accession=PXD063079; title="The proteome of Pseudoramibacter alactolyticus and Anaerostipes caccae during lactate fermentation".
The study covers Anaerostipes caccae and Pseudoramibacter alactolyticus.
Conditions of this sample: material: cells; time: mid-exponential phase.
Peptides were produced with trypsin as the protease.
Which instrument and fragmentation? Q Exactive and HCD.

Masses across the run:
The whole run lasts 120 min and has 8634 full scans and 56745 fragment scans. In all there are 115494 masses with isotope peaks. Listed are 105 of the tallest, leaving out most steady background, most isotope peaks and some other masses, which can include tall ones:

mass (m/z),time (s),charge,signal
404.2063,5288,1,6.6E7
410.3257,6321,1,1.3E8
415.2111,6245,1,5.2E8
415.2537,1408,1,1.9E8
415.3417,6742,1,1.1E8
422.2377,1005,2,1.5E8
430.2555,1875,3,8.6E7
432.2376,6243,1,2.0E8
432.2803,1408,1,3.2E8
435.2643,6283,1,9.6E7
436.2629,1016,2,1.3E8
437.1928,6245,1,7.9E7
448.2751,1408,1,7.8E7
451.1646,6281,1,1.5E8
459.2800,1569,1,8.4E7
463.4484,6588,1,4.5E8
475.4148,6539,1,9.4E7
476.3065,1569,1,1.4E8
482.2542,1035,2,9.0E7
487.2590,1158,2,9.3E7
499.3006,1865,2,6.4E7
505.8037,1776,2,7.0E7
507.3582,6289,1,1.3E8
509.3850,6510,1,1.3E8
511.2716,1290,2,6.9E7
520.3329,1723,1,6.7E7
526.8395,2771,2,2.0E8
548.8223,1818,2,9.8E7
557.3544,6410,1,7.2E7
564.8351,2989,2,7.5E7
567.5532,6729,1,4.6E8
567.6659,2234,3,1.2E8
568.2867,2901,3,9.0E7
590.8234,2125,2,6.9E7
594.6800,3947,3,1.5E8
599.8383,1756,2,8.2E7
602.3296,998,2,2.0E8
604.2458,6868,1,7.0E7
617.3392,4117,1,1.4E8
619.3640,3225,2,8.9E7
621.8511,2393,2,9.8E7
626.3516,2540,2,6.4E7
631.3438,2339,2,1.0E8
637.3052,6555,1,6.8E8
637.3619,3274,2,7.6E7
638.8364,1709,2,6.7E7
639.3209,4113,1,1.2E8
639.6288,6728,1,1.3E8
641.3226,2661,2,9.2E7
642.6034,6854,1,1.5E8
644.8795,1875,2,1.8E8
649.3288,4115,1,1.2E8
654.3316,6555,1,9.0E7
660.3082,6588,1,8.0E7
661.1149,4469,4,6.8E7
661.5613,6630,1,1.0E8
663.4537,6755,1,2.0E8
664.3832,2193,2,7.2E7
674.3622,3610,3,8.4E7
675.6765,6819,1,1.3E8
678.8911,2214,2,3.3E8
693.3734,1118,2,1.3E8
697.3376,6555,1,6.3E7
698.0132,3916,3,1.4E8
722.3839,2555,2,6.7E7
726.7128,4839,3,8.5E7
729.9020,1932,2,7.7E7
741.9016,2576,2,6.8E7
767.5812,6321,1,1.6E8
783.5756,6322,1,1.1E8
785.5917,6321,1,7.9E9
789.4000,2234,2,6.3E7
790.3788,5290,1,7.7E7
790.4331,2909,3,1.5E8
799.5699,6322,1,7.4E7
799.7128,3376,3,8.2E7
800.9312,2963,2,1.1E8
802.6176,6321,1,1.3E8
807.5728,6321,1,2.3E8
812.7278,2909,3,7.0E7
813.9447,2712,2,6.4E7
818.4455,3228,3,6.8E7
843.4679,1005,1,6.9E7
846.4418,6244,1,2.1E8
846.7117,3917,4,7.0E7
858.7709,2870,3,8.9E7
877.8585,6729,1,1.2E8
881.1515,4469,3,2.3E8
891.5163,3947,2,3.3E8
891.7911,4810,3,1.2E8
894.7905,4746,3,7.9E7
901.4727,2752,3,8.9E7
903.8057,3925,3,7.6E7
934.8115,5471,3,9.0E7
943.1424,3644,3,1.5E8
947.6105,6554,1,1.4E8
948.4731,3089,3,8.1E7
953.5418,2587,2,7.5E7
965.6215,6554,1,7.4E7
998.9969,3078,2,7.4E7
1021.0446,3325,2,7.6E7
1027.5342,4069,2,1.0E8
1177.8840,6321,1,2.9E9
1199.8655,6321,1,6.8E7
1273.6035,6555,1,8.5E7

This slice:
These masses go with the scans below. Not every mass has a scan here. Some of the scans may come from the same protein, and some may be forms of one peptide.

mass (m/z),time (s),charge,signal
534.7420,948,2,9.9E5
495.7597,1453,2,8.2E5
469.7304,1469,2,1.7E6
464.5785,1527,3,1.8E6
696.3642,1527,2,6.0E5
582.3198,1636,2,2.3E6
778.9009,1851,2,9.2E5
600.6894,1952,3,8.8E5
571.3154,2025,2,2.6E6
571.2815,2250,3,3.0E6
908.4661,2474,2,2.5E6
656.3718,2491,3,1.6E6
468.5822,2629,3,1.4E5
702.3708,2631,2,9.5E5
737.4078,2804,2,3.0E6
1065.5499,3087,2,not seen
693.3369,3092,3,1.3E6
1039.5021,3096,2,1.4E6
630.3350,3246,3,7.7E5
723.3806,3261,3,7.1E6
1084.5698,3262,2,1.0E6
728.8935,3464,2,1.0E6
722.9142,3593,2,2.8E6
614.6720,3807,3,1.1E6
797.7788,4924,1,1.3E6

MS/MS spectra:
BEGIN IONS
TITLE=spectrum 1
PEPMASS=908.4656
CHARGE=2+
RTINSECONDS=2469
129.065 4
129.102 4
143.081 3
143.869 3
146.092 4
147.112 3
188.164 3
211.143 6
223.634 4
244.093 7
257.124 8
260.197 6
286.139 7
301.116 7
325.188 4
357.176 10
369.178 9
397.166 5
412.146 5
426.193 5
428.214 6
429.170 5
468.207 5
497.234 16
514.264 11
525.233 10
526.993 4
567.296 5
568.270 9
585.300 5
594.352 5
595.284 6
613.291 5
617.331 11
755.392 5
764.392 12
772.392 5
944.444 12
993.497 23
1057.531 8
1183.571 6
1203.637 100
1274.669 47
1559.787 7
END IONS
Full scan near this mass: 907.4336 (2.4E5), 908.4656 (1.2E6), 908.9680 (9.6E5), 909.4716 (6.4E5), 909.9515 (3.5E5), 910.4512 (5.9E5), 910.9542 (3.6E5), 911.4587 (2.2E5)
Assignments: {"147.112": "y1", "260.197": "y2", "617.331": "y6", "764.392": "y7", "993.497": "y9", "1203.637": "y11", "1274.669": "y12", "1559.787": "y15", "129.065": "b2", "257.124": "b3", "429.170": "b5", "613.291": "b7", "129.102": "y1-H2O", "412.146": "b5-NH3", "525.233": "b6-NH3", "595.284": "b7-H2O", "585.300": "a7", "211.143": "PI internal", "244.093": "QN(+0.98) internal", "286.139": "N(+0.98)GI internal", "357.176": "N(+0.98)GIA internal"}
First choice: AGQN(+0.98)GIAPITQFNAGDLK - 0.95
Protein: 3-oxoacyl-[acyl-carrier-protein] synthase 2 (fabF, E6MHX3)

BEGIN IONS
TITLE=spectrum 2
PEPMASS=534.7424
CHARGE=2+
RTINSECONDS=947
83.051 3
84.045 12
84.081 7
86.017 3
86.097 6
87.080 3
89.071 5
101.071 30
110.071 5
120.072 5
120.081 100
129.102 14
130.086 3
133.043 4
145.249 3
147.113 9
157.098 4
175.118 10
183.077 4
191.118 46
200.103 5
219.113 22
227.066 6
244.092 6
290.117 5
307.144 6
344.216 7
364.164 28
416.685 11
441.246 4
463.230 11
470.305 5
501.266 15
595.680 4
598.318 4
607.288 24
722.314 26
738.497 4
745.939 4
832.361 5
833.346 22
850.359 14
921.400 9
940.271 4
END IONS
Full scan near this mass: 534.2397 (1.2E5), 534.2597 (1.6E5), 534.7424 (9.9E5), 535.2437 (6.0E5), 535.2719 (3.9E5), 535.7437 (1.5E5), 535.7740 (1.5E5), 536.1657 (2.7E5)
Assignments: {"147.113": "y1", "307.144": "y2", "364.164": "y3", "463.230": "y4", "607.288": "y6", "722.314": "y7", "850.359": "y8", "921.400": "y9", "219.113": "b2", "129.102": "y1-H2O", "130.086": "y1-NH3", "290.117": "y2-NH3", "832.361": "y8-H2O", "833.346": "y8-NH3", "416.685": "y8-H2O^2", "191.118": "a2", "157.098": "VG internal", "200.103": "AQ internal", "244.092": "QD internal", "84.045": "immonium Q-NH3", "84.081": "immonium K-NH3", "101.071": "immonium Q", "120.081": "immonium F", "133.043": "immonium C(cam)"}
First choice: FAQDGSVGC(+57.02)K - 0.99
Protein: Meso-diaminopimelate D-dehydrogenase (HMP0721_2253, E6MJR8)

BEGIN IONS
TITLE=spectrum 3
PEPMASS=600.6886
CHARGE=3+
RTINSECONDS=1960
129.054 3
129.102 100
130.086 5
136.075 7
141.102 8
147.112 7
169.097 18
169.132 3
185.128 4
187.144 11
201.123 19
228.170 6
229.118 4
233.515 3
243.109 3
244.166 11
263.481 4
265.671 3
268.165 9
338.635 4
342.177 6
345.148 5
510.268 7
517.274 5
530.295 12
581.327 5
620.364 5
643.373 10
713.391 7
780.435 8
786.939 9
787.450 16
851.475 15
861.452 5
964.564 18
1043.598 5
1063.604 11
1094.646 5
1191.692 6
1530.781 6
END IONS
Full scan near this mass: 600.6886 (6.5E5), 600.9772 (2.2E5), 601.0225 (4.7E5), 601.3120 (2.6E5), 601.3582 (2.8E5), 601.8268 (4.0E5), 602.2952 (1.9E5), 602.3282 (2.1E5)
Assignments: {"147.112": "y1", "244.166": "y2", "530.295": "y5", "643.373": "y6", "780.435": "y7", "851.475": "y8", "964.564": "y9", "1191.692": "y11", "786.939": "y15^2", "228.170": "b2", "129.102": "y1-H2O", "130.086": "y1-NH3", "268.165": "PAV internal", "342.177": "VNQ internal", "510.268": "PAVNQ internal"}
First choice: VKPAVNQVLAHIANTPK - 0.99
Protein: Oxidoreductase, aldo/keto reductase family protein (HMP0721_2386, E6MK50)

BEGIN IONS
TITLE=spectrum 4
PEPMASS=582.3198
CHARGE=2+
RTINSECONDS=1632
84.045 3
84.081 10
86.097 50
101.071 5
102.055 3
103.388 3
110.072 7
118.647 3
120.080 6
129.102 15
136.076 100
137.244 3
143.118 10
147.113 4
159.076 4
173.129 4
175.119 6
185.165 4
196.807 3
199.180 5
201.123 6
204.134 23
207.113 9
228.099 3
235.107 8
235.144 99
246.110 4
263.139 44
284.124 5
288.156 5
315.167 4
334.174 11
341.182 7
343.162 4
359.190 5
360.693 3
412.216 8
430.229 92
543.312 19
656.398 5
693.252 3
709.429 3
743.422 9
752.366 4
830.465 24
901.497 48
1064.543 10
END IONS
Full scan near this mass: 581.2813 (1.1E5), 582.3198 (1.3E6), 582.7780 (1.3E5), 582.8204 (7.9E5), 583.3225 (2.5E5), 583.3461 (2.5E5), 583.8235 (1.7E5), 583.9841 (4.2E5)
Assignments: {"147.113": "y1", "204.134": "y2", "430.229": "y4", "543.312": "y5", "656.398": "y6", "743.422": "y7", "830.465": "y8", "901.497": "y9", "263.139": "b2", "334.174": "b3", "129.102": "y1-H2O", "315.167": "y3-H2O", "412.216": "y4-H2O", "235.144": "a2", "159.076": "AS internal", "173.129": "SI-CO internal", "201.123": "SI internal", "207.113": "YA-CO internal", "228.099": "ASS-H2O internal", "235.107": "YA internal", "246.110": "ASS internal", "284.124": "PEG internal", "288.156": "SSI internal", "359.190": "ASSI internal", "84.045": "immonium E-H2O", "84.081": "immonium K-NH3", "86.097": "immonium L/I", "102.055": "immonium E", "136.076": "immonium Y"}
First choice: VYASSILPEGK - 0.99
Protein: Meso-diaminopimelate D-dehydrogenase (HMP0721_2253, E6MJR8)

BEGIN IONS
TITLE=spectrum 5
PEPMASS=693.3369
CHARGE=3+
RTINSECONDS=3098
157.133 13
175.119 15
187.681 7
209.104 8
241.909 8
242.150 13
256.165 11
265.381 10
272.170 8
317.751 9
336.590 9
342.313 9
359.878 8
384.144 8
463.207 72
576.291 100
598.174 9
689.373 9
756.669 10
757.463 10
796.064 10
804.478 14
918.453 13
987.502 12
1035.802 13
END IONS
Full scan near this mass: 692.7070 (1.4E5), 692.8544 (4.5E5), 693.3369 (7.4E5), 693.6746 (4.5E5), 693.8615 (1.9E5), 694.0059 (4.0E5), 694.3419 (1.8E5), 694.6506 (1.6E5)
Assignments: {"175.119": "y1", "463.207": "y4", "576.291": "y5", "918.453": "y8", "242.150": "b3", "157.133": "a2"}
First choice: AIGVSNFGEGDIDNILGAC(+57.02)R - 0.90
Protein: Oxidoreductase, aldo/keto reductase family protein (HMP0721_2386, E6MK50)

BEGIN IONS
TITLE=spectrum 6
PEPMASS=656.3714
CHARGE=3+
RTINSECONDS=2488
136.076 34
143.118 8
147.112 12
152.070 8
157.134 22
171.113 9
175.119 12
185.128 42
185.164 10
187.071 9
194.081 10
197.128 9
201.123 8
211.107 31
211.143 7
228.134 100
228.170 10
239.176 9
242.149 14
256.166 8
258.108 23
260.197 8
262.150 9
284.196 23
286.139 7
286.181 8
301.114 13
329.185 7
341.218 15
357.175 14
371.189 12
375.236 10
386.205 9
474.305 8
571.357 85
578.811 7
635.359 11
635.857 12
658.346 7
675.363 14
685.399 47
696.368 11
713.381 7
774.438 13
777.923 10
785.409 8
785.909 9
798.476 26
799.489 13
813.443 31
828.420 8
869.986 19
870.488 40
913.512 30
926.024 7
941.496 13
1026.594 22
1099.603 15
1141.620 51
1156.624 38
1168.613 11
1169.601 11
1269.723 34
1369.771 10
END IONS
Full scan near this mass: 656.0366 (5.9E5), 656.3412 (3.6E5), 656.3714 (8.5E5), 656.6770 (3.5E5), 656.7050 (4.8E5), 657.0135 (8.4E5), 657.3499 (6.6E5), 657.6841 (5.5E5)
Assignments: {"175.119": "y1", "262.150": "y2", "375.236": "y3", "474.305": "y4", "571.357": "y5", "286.181": "y5^2", "685.399": "y6", "798.476": "y7", "913.512": "y8", "1026.594": "y9", "1141.620": "y10", "1269.723": "y11", "635.359": "y11^2", "777.923": "y14^2", "813.443": "y15^2", "869.986": "y16^2", "228.134": "b2", "341.218": "b3", "1168.613": "b11", "211.107": "b2-NH3", "157.134": "IA-CO internal", "185.128": "IA internal", "187.071": "GE internal", "197.128": "PV internal", "201.123": "IS internal", "228.170": "VK internal", "242.149": "QI internal", "258.108": "AGE internal", "286.139": "GEV internal", "357.175": "AGEV internal", "371.189": "IAGE internal", "635.857": "y11^2 iso1", "870.488": "y16^2 iso1"}
First choice: VQIAGEVKDLDINPVISR picked at isotope +1 - 0.99
Protein: 3-oxoacyl-[acyl-carrier-protein] synthase 2 (fabF, E6MHX3)

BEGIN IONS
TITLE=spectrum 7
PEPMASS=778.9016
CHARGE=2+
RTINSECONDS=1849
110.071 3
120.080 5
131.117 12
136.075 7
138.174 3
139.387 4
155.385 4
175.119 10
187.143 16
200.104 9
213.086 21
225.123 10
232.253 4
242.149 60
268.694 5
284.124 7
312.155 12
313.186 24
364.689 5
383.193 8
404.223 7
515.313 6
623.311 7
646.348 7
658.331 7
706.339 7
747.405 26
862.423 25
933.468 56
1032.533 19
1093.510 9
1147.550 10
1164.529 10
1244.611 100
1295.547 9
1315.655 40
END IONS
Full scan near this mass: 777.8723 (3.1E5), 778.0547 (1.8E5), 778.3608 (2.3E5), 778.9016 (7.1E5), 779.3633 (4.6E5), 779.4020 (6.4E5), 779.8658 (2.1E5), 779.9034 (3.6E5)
Assignments: {"175.119": "y1", "404.223": "y3", "646.348": "y5", "747.405": "y6", "862.423": "y7", "933.468": "y8", "1032.533": "y9", "1147.550": "y10", "1244.611": "y11", "1315.655": "y12", "658.331": "y12^2", "242.149": "b2", "313.186": "b3", "225.123": "b2-NH3", "200.104": "QA internal", "213.086": "PD internal", "284.124": "APD internal", "312.155": "PDV internal", "383.193": "APDV internal"}
First choice: IQAPDVADTIETQR - 0.99
Protein: ATP synthase subunit alpha (atpA, E6MDW1)

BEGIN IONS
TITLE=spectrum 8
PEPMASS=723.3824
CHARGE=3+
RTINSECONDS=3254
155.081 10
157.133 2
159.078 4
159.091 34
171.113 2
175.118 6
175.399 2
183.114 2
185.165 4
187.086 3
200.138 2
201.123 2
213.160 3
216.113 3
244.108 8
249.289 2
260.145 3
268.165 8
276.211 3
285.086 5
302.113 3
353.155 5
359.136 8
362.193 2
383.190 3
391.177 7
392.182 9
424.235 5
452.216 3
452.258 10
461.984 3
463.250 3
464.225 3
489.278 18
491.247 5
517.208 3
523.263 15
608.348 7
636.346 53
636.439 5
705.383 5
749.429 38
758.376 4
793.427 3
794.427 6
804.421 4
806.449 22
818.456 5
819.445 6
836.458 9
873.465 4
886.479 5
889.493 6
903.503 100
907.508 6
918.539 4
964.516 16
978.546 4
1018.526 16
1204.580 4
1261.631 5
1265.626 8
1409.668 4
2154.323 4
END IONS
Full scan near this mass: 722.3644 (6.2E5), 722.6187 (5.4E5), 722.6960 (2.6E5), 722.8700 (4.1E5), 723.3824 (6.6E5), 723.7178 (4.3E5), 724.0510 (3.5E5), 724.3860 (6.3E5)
Assignments: {"175.118": "y1", "489.278": "y4", "806.449": "y7", "903.503": "y8", "452.258": "y8^2", "1018.526": "y9", "1261.631": "y11", "353.155": "b4", "523.263": "b6", "636.346": "b7", "749.429": "b8", "836.458": "b9", "907.508": "b10", "964.516": "b11", "1265.626": "b13", "886.479": "y8-NH3", "758.376": "y14-NH3^2", "818.456": "b9-H2O", "889.493": "b10-H2O", "608.348": "a7", "155.081": "PG internal", "171.113": "VA internal", "183.114": "IS-H2O internal", "201.123": "IS internal", "216.113": "GW-CO internal", "244.108": "GW internal", "268.165": "PGL internal", "302.113": "WD internal", "359.136": "GWD internal", "383.190": "DPGL internal", "159.091": "immonium W"}
First choice: AGSHVALISAGWDPGLFSLNR - 0.99
Protein: Meso-diaminopimelate D-dehydrogenase (HMP0721_2253, E6MJR8)

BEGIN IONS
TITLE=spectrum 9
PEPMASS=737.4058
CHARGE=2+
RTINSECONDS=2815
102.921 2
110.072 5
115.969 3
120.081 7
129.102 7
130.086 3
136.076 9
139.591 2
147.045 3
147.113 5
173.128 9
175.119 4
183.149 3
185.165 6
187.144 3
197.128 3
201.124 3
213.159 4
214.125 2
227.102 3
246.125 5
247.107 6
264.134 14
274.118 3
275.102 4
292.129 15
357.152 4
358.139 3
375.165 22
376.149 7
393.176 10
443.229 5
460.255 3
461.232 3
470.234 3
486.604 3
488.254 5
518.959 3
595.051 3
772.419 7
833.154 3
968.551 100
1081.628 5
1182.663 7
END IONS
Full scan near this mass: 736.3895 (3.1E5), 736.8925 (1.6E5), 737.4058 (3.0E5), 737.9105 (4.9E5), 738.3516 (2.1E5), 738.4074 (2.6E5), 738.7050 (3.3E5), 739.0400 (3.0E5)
Assignments: {"175.119": "y1", "772.419": "y8", "968.551": "y10", "1081.628": "y11", "1182.663": "y12", "292.129": "b2", "393.176": "b3", "274.118": "b2-H2O", "275.102": "b2-NH3", "375.165": "b3-H2O", "376.149": "b3-NH3", "488.254": "b4-H2O", "264.134": "a2", "197.128": "PV internal", "136.076": "immonium Y"}
First choice: QYTIPVEAALAAAR - 0.90
Protein: Meso-diaminopimelate D-dehydrogenase (HMP0721_2253, E6MJR8)

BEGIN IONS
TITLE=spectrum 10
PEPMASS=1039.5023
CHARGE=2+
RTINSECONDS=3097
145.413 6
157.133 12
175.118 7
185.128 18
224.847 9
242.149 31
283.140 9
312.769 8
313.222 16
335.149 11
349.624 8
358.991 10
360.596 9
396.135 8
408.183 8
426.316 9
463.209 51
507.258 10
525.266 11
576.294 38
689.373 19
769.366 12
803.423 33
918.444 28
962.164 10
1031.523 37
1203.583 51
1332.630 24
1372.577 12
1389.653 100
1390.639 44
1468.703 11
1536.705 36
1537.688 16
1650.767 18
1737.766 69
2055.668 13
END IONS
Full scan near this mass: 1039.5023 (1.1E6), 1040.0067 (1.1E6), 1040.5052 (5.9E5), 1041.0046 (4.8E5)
Same neutral mass as scan 5, at another charge and at about the same time. Shared peaks include scan 5's b3, y1, y4, y5 and y8.
Assignments: {"175.118": "y1", "335.149": "y2", "463.209": "y4", "576.294": "y5", "803.423": "y7", "918.444": "y8", "1031.523": "y9", "1203.583": "y11", "1332.630": "y12", "1536.705": "y14", "1650.767": "y15", "1737.766": "y16", "185.128": "b2", "242.149": "b3", "689.373": "b7", "1389.653": "b14", "525.266": "b6-NH3", "1372.577": "b14-NH3", "157.133": "a2"}
First choice: AIGVSNFGEGDIDNILGAC(+57.02)R - 0.99
Protein: Oxidoreductase, aldo/keto reductase family protein (HMP0721_2386, E6MK50)

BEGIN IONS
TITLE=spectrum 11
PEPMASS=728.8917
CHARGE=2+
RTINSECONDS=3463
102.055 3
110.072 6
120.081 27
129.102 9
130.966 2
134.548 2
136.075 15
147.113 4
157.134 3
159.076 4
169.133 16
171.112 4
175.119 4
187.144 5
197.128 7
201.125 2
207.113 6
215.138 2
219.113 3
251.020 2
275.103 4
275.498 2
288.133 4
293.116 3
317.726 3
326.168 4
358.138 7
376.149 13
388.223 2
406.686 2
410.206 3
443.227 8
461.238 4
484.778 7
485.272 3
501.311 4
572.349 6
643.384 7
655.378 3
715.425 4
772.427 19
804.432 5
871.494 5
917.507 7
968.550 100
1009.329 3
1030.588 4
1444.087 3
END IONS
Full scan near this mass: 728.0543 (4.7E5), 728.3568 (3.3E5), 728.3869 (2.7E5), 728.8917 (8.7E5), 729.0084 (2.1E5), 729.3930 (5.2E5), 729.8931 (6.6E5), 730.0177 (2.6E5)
Relative to scan 9, the neutral mass is about 17.03 Da lighter. The peaks in common include scan 9's y1, y8 and y10. Moved by the same mass: that scan's b2 to 275.103, b3 to 376.149.
Assignments: {"175.119": "y1", "388.223": "y4", "501.311": "y5", "572.349": "y6", "643.384": "y7", "772.427": "y8", "871.494": "y9", "968.550": "y10", "484.778": "y10^2", "275.103": "b2", "376.149": "b3", "358.138": "b3-H2O", "169.133": "PV-CO internal", "187.144": "TI-CO internal", "197.128": "PV internal", "215.138": "TI internal", "326.168": "PVE internal", "102.055": "immonium E", "136.075": "immonium Y"}
First choice: (-17.03)-QYTIPVEAALAAAR - 0.99
Protein: Meso-diaminopimelate D-dehydrogenase (HMP0721_2253, E6MJR8)

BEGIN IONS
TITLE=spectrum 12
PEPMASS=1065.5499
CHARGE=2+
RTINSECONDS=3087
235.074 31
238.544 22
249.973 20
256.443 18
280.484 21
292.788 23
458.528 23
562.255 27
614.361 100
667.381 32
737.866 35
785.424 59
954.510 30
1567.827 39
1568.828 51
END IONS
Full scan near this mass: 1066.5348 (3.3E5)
Assignments: {"614.361": "y5", "1567.827": "y14", "235.074": "b2", "562.255": "b5", "1568.828": "y14 iso1"}
First choice: SM(+15.99)LDVPPAYLSPLDPQTLR picked at isotope +1 - 0.60
Protein: Meso-diaminopimelate D-dehydrogenase (HMP0721_2253, E6MJR8), if the peptide is right

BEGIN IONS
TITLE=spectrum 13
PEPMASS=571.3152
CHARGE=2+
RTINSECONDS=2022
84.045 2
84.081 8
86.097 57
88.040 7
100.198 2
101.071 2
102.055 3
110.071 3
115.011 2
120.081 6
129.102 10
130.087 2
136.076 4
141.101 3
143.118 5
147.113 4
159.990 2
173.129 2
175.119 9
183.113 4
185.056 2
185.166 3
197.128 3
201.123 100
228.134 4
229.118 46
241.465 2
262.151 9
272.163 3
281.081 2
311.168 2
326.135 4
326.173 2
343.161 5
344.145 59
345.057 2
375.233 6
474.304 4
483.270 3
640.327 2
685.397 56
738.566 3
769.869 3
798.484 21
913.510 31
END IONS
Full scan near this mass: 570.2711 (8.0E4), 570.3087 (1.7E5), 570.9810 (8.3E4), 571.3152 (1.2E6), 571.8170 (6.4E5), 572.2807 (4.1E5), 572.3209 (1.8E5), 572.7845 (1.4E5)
Assignments: {"175.119": "y1", "262.151": "y2", "375.233": "y3", "474.304": "y4", "685.397": "y6", "798.484": "y7", "913.510": "y8", "229.118": "b2", "344.145": "b3", "326.135": "b3-H2O", "88.040": "a1", "201.123": "a2", "197.128": "PV internal", "228.134": "IN internal", "311.168": "NPV internal", "343.161": "DIN internal", "86.097": "immonium L/I"}
First choice: DLDINPVISR - 0.99
Protein: 3-oxoacyl-[acyl-carrier-protein] synthase 2 (fabF, E6MHX3)

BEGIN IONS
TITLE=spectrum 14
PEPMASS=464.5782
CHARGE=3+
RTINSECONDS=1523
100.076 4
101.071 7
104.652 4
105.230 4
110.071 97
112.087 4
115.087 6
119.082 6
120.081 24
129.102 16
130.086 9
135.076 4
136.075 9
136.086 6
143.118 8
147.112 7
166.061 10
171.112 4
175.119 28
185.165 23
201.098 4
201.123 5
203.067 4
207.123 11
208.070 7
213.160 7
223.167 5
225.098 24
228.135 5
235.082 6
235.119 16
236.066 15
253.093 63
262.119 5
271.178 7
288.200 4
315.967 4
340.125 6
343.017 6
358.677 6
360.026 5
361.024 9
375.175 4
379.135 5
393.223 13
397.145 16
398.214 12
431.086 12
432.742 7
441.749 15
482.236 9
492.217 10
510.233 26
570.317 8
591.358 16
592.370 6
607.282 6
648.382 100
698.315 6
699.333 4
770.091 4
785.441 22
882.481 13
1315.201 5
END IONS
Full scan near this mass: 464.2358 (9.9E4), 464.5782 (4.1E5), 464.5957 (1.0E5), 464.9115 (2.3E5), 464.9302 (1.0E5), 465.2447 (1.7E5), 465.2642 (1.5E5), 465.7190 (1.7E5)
Assignments: {"175.119": "y1", "288.200": "y2", "591.358": "y5", "648.382": "y6", "785.441": "y7", "393.223": "y7^2", "441.749": "y8^2", "570.317": "y11^2", "253.093": "b2", "340.125": "b3", "397.145": "b4", "510.233": "b5", "607.282": "b6", "271.178": "y2-NH3", "235.082": "b2-H2O", "379.135": "b4-H2O", "492.217": "b5-H2O", "225.098": "a2", "482.236": "a5", "143.118": "GI-CO internal", "171.112": "GI internal", "185.165": "VI-CO internal", "207.123": "PH-CO internal", "213.160": "VI internal", "235.119": "PH internal", "262.119": "GGF internal", "110.071": "immonium H", "112.087": "immonium R-NH3", "120.081": "immonium F"}
First choice: DHSGIPHGGFVIR - 0.99
Protein: Meso-diaminopimelate D-dehydrogenase (HMP0721_2253, E6MJR8)

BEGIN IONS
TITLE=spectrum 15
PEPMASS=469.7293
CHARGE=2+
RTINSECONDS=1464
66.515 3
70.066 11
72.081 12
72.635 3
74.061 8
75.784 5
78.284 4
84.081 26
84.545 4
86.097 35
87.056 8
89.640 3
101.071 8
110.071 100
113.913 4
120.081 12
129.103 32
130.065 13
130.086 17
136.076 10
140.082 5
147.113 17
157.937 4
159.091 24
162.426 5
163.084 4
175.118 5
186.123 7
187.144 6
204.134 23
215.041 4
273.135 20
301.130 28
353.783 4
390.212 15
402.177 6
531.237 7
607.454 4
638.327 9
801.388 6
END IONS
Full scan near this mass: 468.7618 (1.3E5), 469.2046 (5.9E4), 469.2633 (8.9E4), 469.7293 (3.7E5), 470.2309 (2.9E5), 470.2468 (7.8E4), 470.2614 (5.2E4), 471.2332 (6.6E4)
Assignments: {"147.113": "y1", "204.134": "y2", "390.212": "y3", "638.327": "y5", "801.388": "y6", "301.130": "b2", "402.177": "b3", "129.103": "y1-H2O", "130.086": "y1-NH3", "186.123": "y2-H2O", "531.237": "b4-H2O", "273.135": "a2", "74.061": "immonium T", "84.081": "immonium K-NH3", "110.071": "immonium H", "120.081": "immonium F", "136.076": "immonium Y", "159.091": "immonium W"}
First choice: HYTFWGK - 0.99
Protein: Meso-diaminopimelate D-dehydrogenase (HMP0721_2253, E6MJR8)

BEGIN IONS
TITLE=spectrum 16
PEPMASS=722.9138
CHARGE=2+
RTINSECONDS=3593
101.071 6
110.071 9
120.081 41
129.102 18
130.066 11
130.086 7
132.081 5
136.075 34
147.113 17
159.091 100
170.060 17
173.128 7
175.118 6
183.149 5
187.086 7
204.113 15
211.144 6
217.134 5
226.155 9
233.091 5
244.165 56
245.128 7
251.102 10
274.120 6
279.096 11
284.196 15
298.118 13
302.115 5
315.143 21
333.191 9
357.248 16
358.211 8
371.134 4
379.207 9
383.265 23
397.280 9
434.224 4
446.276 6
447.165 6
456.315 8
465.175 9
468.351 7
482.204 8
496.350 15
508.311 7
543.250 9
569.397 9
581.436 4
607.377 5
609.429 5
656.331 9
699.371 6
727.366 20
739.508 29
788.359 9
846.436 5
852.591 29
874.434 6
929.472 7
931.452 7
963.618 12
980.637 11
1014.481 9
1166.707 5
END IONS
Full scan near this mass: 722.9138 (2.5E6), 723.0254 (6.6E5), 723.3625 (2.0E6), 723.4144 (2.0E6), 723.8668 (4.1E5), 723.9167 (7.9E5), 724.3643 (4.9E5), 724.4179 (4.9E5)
Assignments: {"147.113": "y1", "244.165": "y2", "357.248": "y3", "456.315": "y4", "569.397": "y5", "739.508": "y7", "852.591": "y8", "980.637": "y9", "1166.707": "y10", "279.096": "b2", "465.175": "b3", "129.102": "y1-H2O", "130.086": "y1-NH3", "226.155": "y2-H2O", "963.618": "y9-NH3", "447.165": "b3-H2O", "251.102": "a2", "183.149": "LP-CO internal", "211.144": "LP internal", "284.196": "LGL internal", "315.143": "WQ internal", "383.265": "GLIV internal", "397.280": "LGLI internal", "543.250": "DWQL internal", "101.071": "immonium Q", "136.075": "immonium Y", "159.091": "immonium W"}
First choice: YDWQLGLIVLPK - 0.99
Protein: Oxidoreductase, aldo/keto reductase family protein (HMP0721_2386, E6MK50)

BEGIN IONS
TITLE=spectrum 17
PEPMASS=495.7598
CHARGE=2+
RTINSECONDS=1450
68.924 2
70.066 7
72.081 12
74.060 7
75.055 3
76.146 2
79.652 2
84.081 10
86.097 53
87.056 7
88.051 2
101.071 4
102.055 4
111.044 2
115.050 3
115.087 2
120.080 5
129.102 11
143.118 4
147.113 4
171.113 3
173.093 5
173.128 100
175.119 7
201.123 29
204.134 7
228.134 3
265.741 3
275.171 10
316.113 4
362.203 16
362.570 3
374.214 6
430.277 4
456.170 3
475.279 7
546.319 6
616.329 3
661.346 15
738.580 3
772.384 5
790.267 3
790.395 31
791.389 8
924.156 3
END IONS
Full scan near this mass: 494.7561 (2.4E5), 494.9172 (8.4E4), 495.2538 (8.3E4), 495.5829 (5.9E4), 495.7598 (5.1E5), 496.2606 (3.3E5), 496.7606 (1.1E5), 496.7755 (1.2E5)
Assignments: {"147.113": "y1", "204.134": "y2", "275.171": "y3", "362.203": "y4", "475.279": "y5", "546.319": "y6", "661.346": "y7", "790.395": "y8", "201.123": "b2", "129.102": "y1-H2O", "772.384": "y8-H2O", "173.128": "a2", "316.113": "EDA internal", "84.081": "immonium K-NH3", "86.097": "immonium L/I", "102.055": "immonium E"}
First choice: SLEDALSAGK - 0.99
Protein: Oxidoreductase, aldo/keto reductase family protein (HMP0721_2386, E6MK50)

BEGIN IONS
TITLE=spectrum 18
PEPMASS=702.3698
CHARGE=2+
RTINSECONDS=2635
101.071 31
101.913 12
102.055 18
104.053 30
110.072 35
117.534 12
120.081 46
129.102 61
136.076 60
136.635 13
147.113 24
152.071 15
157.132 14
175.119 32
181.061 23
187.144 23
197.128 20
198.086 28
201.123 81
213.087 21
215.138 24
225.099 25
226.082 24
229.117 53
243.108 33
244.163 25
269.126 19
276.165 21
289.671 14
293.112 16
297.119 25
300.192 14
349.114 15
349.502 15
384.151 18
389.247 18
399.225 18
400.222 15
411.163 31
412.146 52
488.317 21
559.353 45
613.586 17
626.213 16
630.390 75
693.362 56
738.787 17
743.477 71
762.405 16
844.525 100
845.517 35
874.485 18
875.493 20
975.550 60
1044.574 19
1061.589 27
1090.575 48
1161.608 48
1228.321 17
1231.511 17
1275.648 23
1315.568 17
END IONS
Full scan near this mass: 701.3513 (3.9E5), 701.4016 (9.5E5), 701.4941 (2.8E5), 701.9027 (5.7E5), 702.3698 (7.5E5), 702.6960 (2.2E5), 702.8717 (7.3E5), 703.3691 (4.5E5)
Assignments: {"175.119": "y1", "276.165": "y2", "389.247": "y3", "488.317": "y4", "559.353": "y5", "630.390": "y6", "743.477": "y7", "844.525": "y8", "975.550": "y9", "1090.575": "y10", "1161.608": "y11", "1275.648": "y12", "243.108": "b2", "225.099": "b2-H2O", "226.082": "b2-NH3", "297.119": "b3-NH3", "411.163": "b4-H2O", "412.146": "b4-NH3", "101.071": "a1", "693.362": "precursor-H2O^2", "187.144": "TL-CO internal", "197.128": "TL-H2O internal", "215.138": "TL internal", "104.053": "immonium M"}
First choice: QNADMTLAAVLTR - 0.99
Protein: Meso-diaminopimelate D-dehydrogenase (HMP0721_2253, E6MJR8)

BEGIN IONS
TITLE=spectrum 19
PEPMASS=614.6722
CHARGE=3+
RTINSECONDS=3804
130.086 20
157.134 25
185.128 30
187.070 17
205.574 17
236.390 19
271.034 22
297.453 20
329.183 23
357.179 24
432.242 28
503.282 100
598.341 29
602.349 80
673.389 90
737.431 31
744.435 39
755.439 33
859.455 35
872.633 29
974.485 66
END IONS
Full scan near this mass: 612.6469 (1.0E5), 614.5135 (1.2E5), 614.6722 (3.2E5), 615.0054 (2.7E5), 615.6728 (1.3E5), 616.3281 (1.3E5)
Assignments: {"432.242": "y4", "503.282": "y5", "602.349": "y6", "673.389": "y7", "744.435": "y8", "859.455": "y9", "974.485": "y10", "185.128": "b2", "755.439": "b7", "130.086": "y1-NH3", "737.431": "b7-H2O", "157.134": "a2", "187.070": "DA internal", "357.179": "DAAV internal"}
First choice: LALGTWLIDDAAVADAVK - 0.99
Protein: Oxidoreductase, aldo/keto reductase family protein (HMP0721_2386, E6MK50)

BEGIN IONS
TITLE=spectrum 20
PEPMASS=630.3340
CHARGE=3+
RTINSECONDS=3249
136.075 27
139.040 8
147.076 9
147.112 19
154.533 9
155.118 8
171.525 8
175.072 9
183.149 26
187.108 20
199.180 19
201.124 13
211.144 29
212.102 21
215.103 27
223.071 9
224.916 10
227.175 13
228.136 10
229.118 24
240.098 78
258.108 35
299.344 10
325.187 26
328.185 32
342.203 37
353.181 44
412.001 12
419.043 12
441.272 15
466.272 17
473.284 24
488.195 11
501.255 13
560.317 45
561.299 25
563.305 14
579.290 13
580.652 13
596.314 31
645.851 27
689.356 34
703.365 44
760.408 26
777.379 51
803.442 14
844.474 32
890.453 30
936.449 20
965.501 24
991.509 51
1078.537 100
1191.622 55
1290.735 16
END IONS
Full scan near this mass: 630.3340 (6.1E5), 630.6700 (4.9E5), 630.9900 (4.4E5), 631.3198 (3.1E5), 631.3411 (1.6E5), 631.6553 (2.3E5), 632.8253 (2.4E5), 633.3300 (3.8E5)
Assignments: {"147.112": "y1", "561.299": "y4", "777.379": "y6", "890.453": "y7", "991.509": "y8", "1078.537": "y9", "1191.622": "y10", "596.314": "y10^2", "645.851": "y11^2", "703.365": "y12^2", "258.108": "b2", "240.098": "b2-H2O", "353.181": "b3-H2O", "466.272": "b4-H2O", "187.108": "DV-CO internal", "199.180": "LI-CO internal", "201.124": "LS internal", "215.103": "DV internal", "227.175": "LI internal", "229.118": "ID internal", "328.185": "IDV internal", "342.203": "LID internal", "441.272": "LIDV internal"}
First choice: EQLIDVLSTLTDREEK - 0.99
Protein: RNA polymerase sigma factor SigA (rpoD, E6MF43)

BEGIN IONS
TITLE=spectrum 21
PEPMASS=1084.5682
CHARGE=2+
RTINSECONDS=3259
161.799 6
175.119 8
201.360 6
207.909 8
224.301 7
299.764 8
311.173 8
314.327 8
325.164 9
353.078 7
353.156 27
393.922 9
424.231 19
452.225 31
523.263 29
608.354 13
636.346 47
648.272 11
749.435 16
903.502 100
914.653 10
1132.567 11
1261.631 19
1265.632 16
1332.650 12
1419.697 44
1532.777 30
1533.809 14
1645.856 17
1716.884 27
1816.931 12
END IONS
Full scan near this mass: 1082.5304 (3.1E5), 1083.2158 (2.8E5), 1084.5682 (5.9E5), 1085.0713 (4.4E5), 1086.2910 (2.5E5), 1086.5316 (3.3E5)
Same neutral mass as scan 8, at another charge and at about the same time. Recurring here: scan 8's b4, b6, b7, b8, b13, y1, y8 and y11.
Assignments: {"175.119": "y1", "903.502": "y8", "1261.631": "y11", "1332.650": "y12", "1645.856": "y15", "1716.884": "y16", "353.156": "b4", "452.225": "b5", "523.263": "b6", "636.346": "b7", "749.435": "b8", "1265.632": "b13", "1419.697": "b15", "1532.777": "b16", "325.164": "a4", "424.231": "a5", "608.354": "a7"}
First choice: AGSHVALISAGWDPGLFSLNR - 0.99
Protein: Meso-diaminopimelate D-dehydrogenase (HMP0721_2253, E6MJR8)

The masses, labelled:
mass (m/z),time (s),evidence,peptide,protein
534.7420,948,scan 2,FAQDGSVGC(+57.02)K,Meso-diaminopimelate D-dehydrogenase (E6MJR8)
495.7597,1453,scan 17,SLEDALSAGK,"Oxidoreductase, aldo/keto reductase family protein (E6MK50)"
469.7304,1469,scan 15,HYTFWGK,Meso-diaminopimelate D-dehydrogenase (E6MJR8)
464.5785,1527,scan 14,DHSGIPHGGFVIR,Meso-diaminopimelate D-dehydrogenase (E6MJR8)
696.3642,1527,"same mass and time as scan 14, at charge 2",DHSGIPHGGFVIR,Meso-diaminopimelate D-dehydrogenase (E6MJR8)
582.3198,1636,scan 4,VYASSILPEGK,Meso-diaminopimelate D-dehydrogenase (E6MJR8)
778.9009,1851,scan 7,IQAPDVADTIETQR,atpA
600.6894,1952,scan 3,VKPAVNQVLAHIANTPK,"Oxidoreductase, aldo/keto reductase family protein (E6MK50)"
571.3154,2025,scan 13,DLDINPVISR,fabF
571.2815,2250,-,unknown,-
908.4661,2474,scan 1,AGQN(+0.98)GIAPITQFNAGDLK,fabF
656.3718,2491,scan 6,VQIAGEVKDLDINPVISR picked at isotope +1,fabF
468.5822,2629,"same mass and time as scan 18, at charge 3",QNADMTLAAVLTR,Meso-diaminopimelate D-dehydrogenase (E6MJR8)
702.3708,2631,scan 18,QNADMTLAAVLTR,Meso-diaminopimelate D-dehydrogenase (E6MJR8)
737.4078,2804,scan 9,QYTIPVEAALAAAR,Meso-diaminopimelate D-dehydrogenase (E6MJR8)
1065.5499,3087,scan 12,SM(+15.99)LDVPPAYLSPLDPQTLR picked at isotope +1 (uncertain),"Meso-diaminopimelate D-dehydrogenase (E6MJR8), if the peptide is right"
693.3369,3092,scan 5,AIGVSNFGEGDIDNILGAC(+57.02)R,"Oxidoreductase, aldo/keto reductase family protein (E6MK50)"
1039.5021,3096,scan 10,AIGVSNFGEGDIDNILGAC(+57.02)R,"Oxidoreductase, aldo/keto reductase family protein (E6MK50)"
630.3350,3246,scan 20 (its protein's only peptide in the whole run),EQLIDVLSTLTDREEK,rpoD (rests on one peptide)
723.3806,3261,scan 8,AGSHVALISAGWDPGLFSLNR,Meso-diaminopimelate D-dehydrogenase (E6MJR8)
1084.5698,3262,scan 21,AGSHVALISAGWDPGLFSLNR,Meso-diaminopimelate D-dehydrogenase (E6MJR8)
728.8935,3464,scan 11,(-17.03)-QYTIPVEAALAAAR,Meso-diaminopimelate D-dehydrogenase (E6MJR8)
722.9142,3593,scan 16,YDWQLGLIVLPK,"Oxidoreductase, aldo/keto reductase family protein (E6MK50)"
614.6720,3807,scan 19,LALGTWLIDDAAVADAVK,"Oxidoreductase, aldo/keto reductase family protein (E6MK50)"
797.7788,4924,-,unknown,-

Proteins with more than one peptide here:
- Scans 1, 6 and 13: 3 peptides of 3-oxoacyl-[acyl-carrier-protein] synthase 2 (fabF, E6MHX3). These scans cover residues 30-65 of its 414 residues.
- Scans 2, 4, 8, 9, 11, 14, 15, 18 and 21: 7 peptides of Meso-diaminopimelate D-dehydrogenase (HMP0721_2253, E6MJR8). These scans cover residues 23-35, 112-150, 171-184, 246-258 and 299-308 of its 331 residues. Scan 12 may belong here too.
- Scans 3, 5, 10, 16, 17 and 19: 5 peptides of Oxidoreductase, aldo/keto reductase family protein (HMP0721_2386, E6MK50). These scans cover residues 27-44, 143-152, 155-191 and 239-250 of its 297 residues.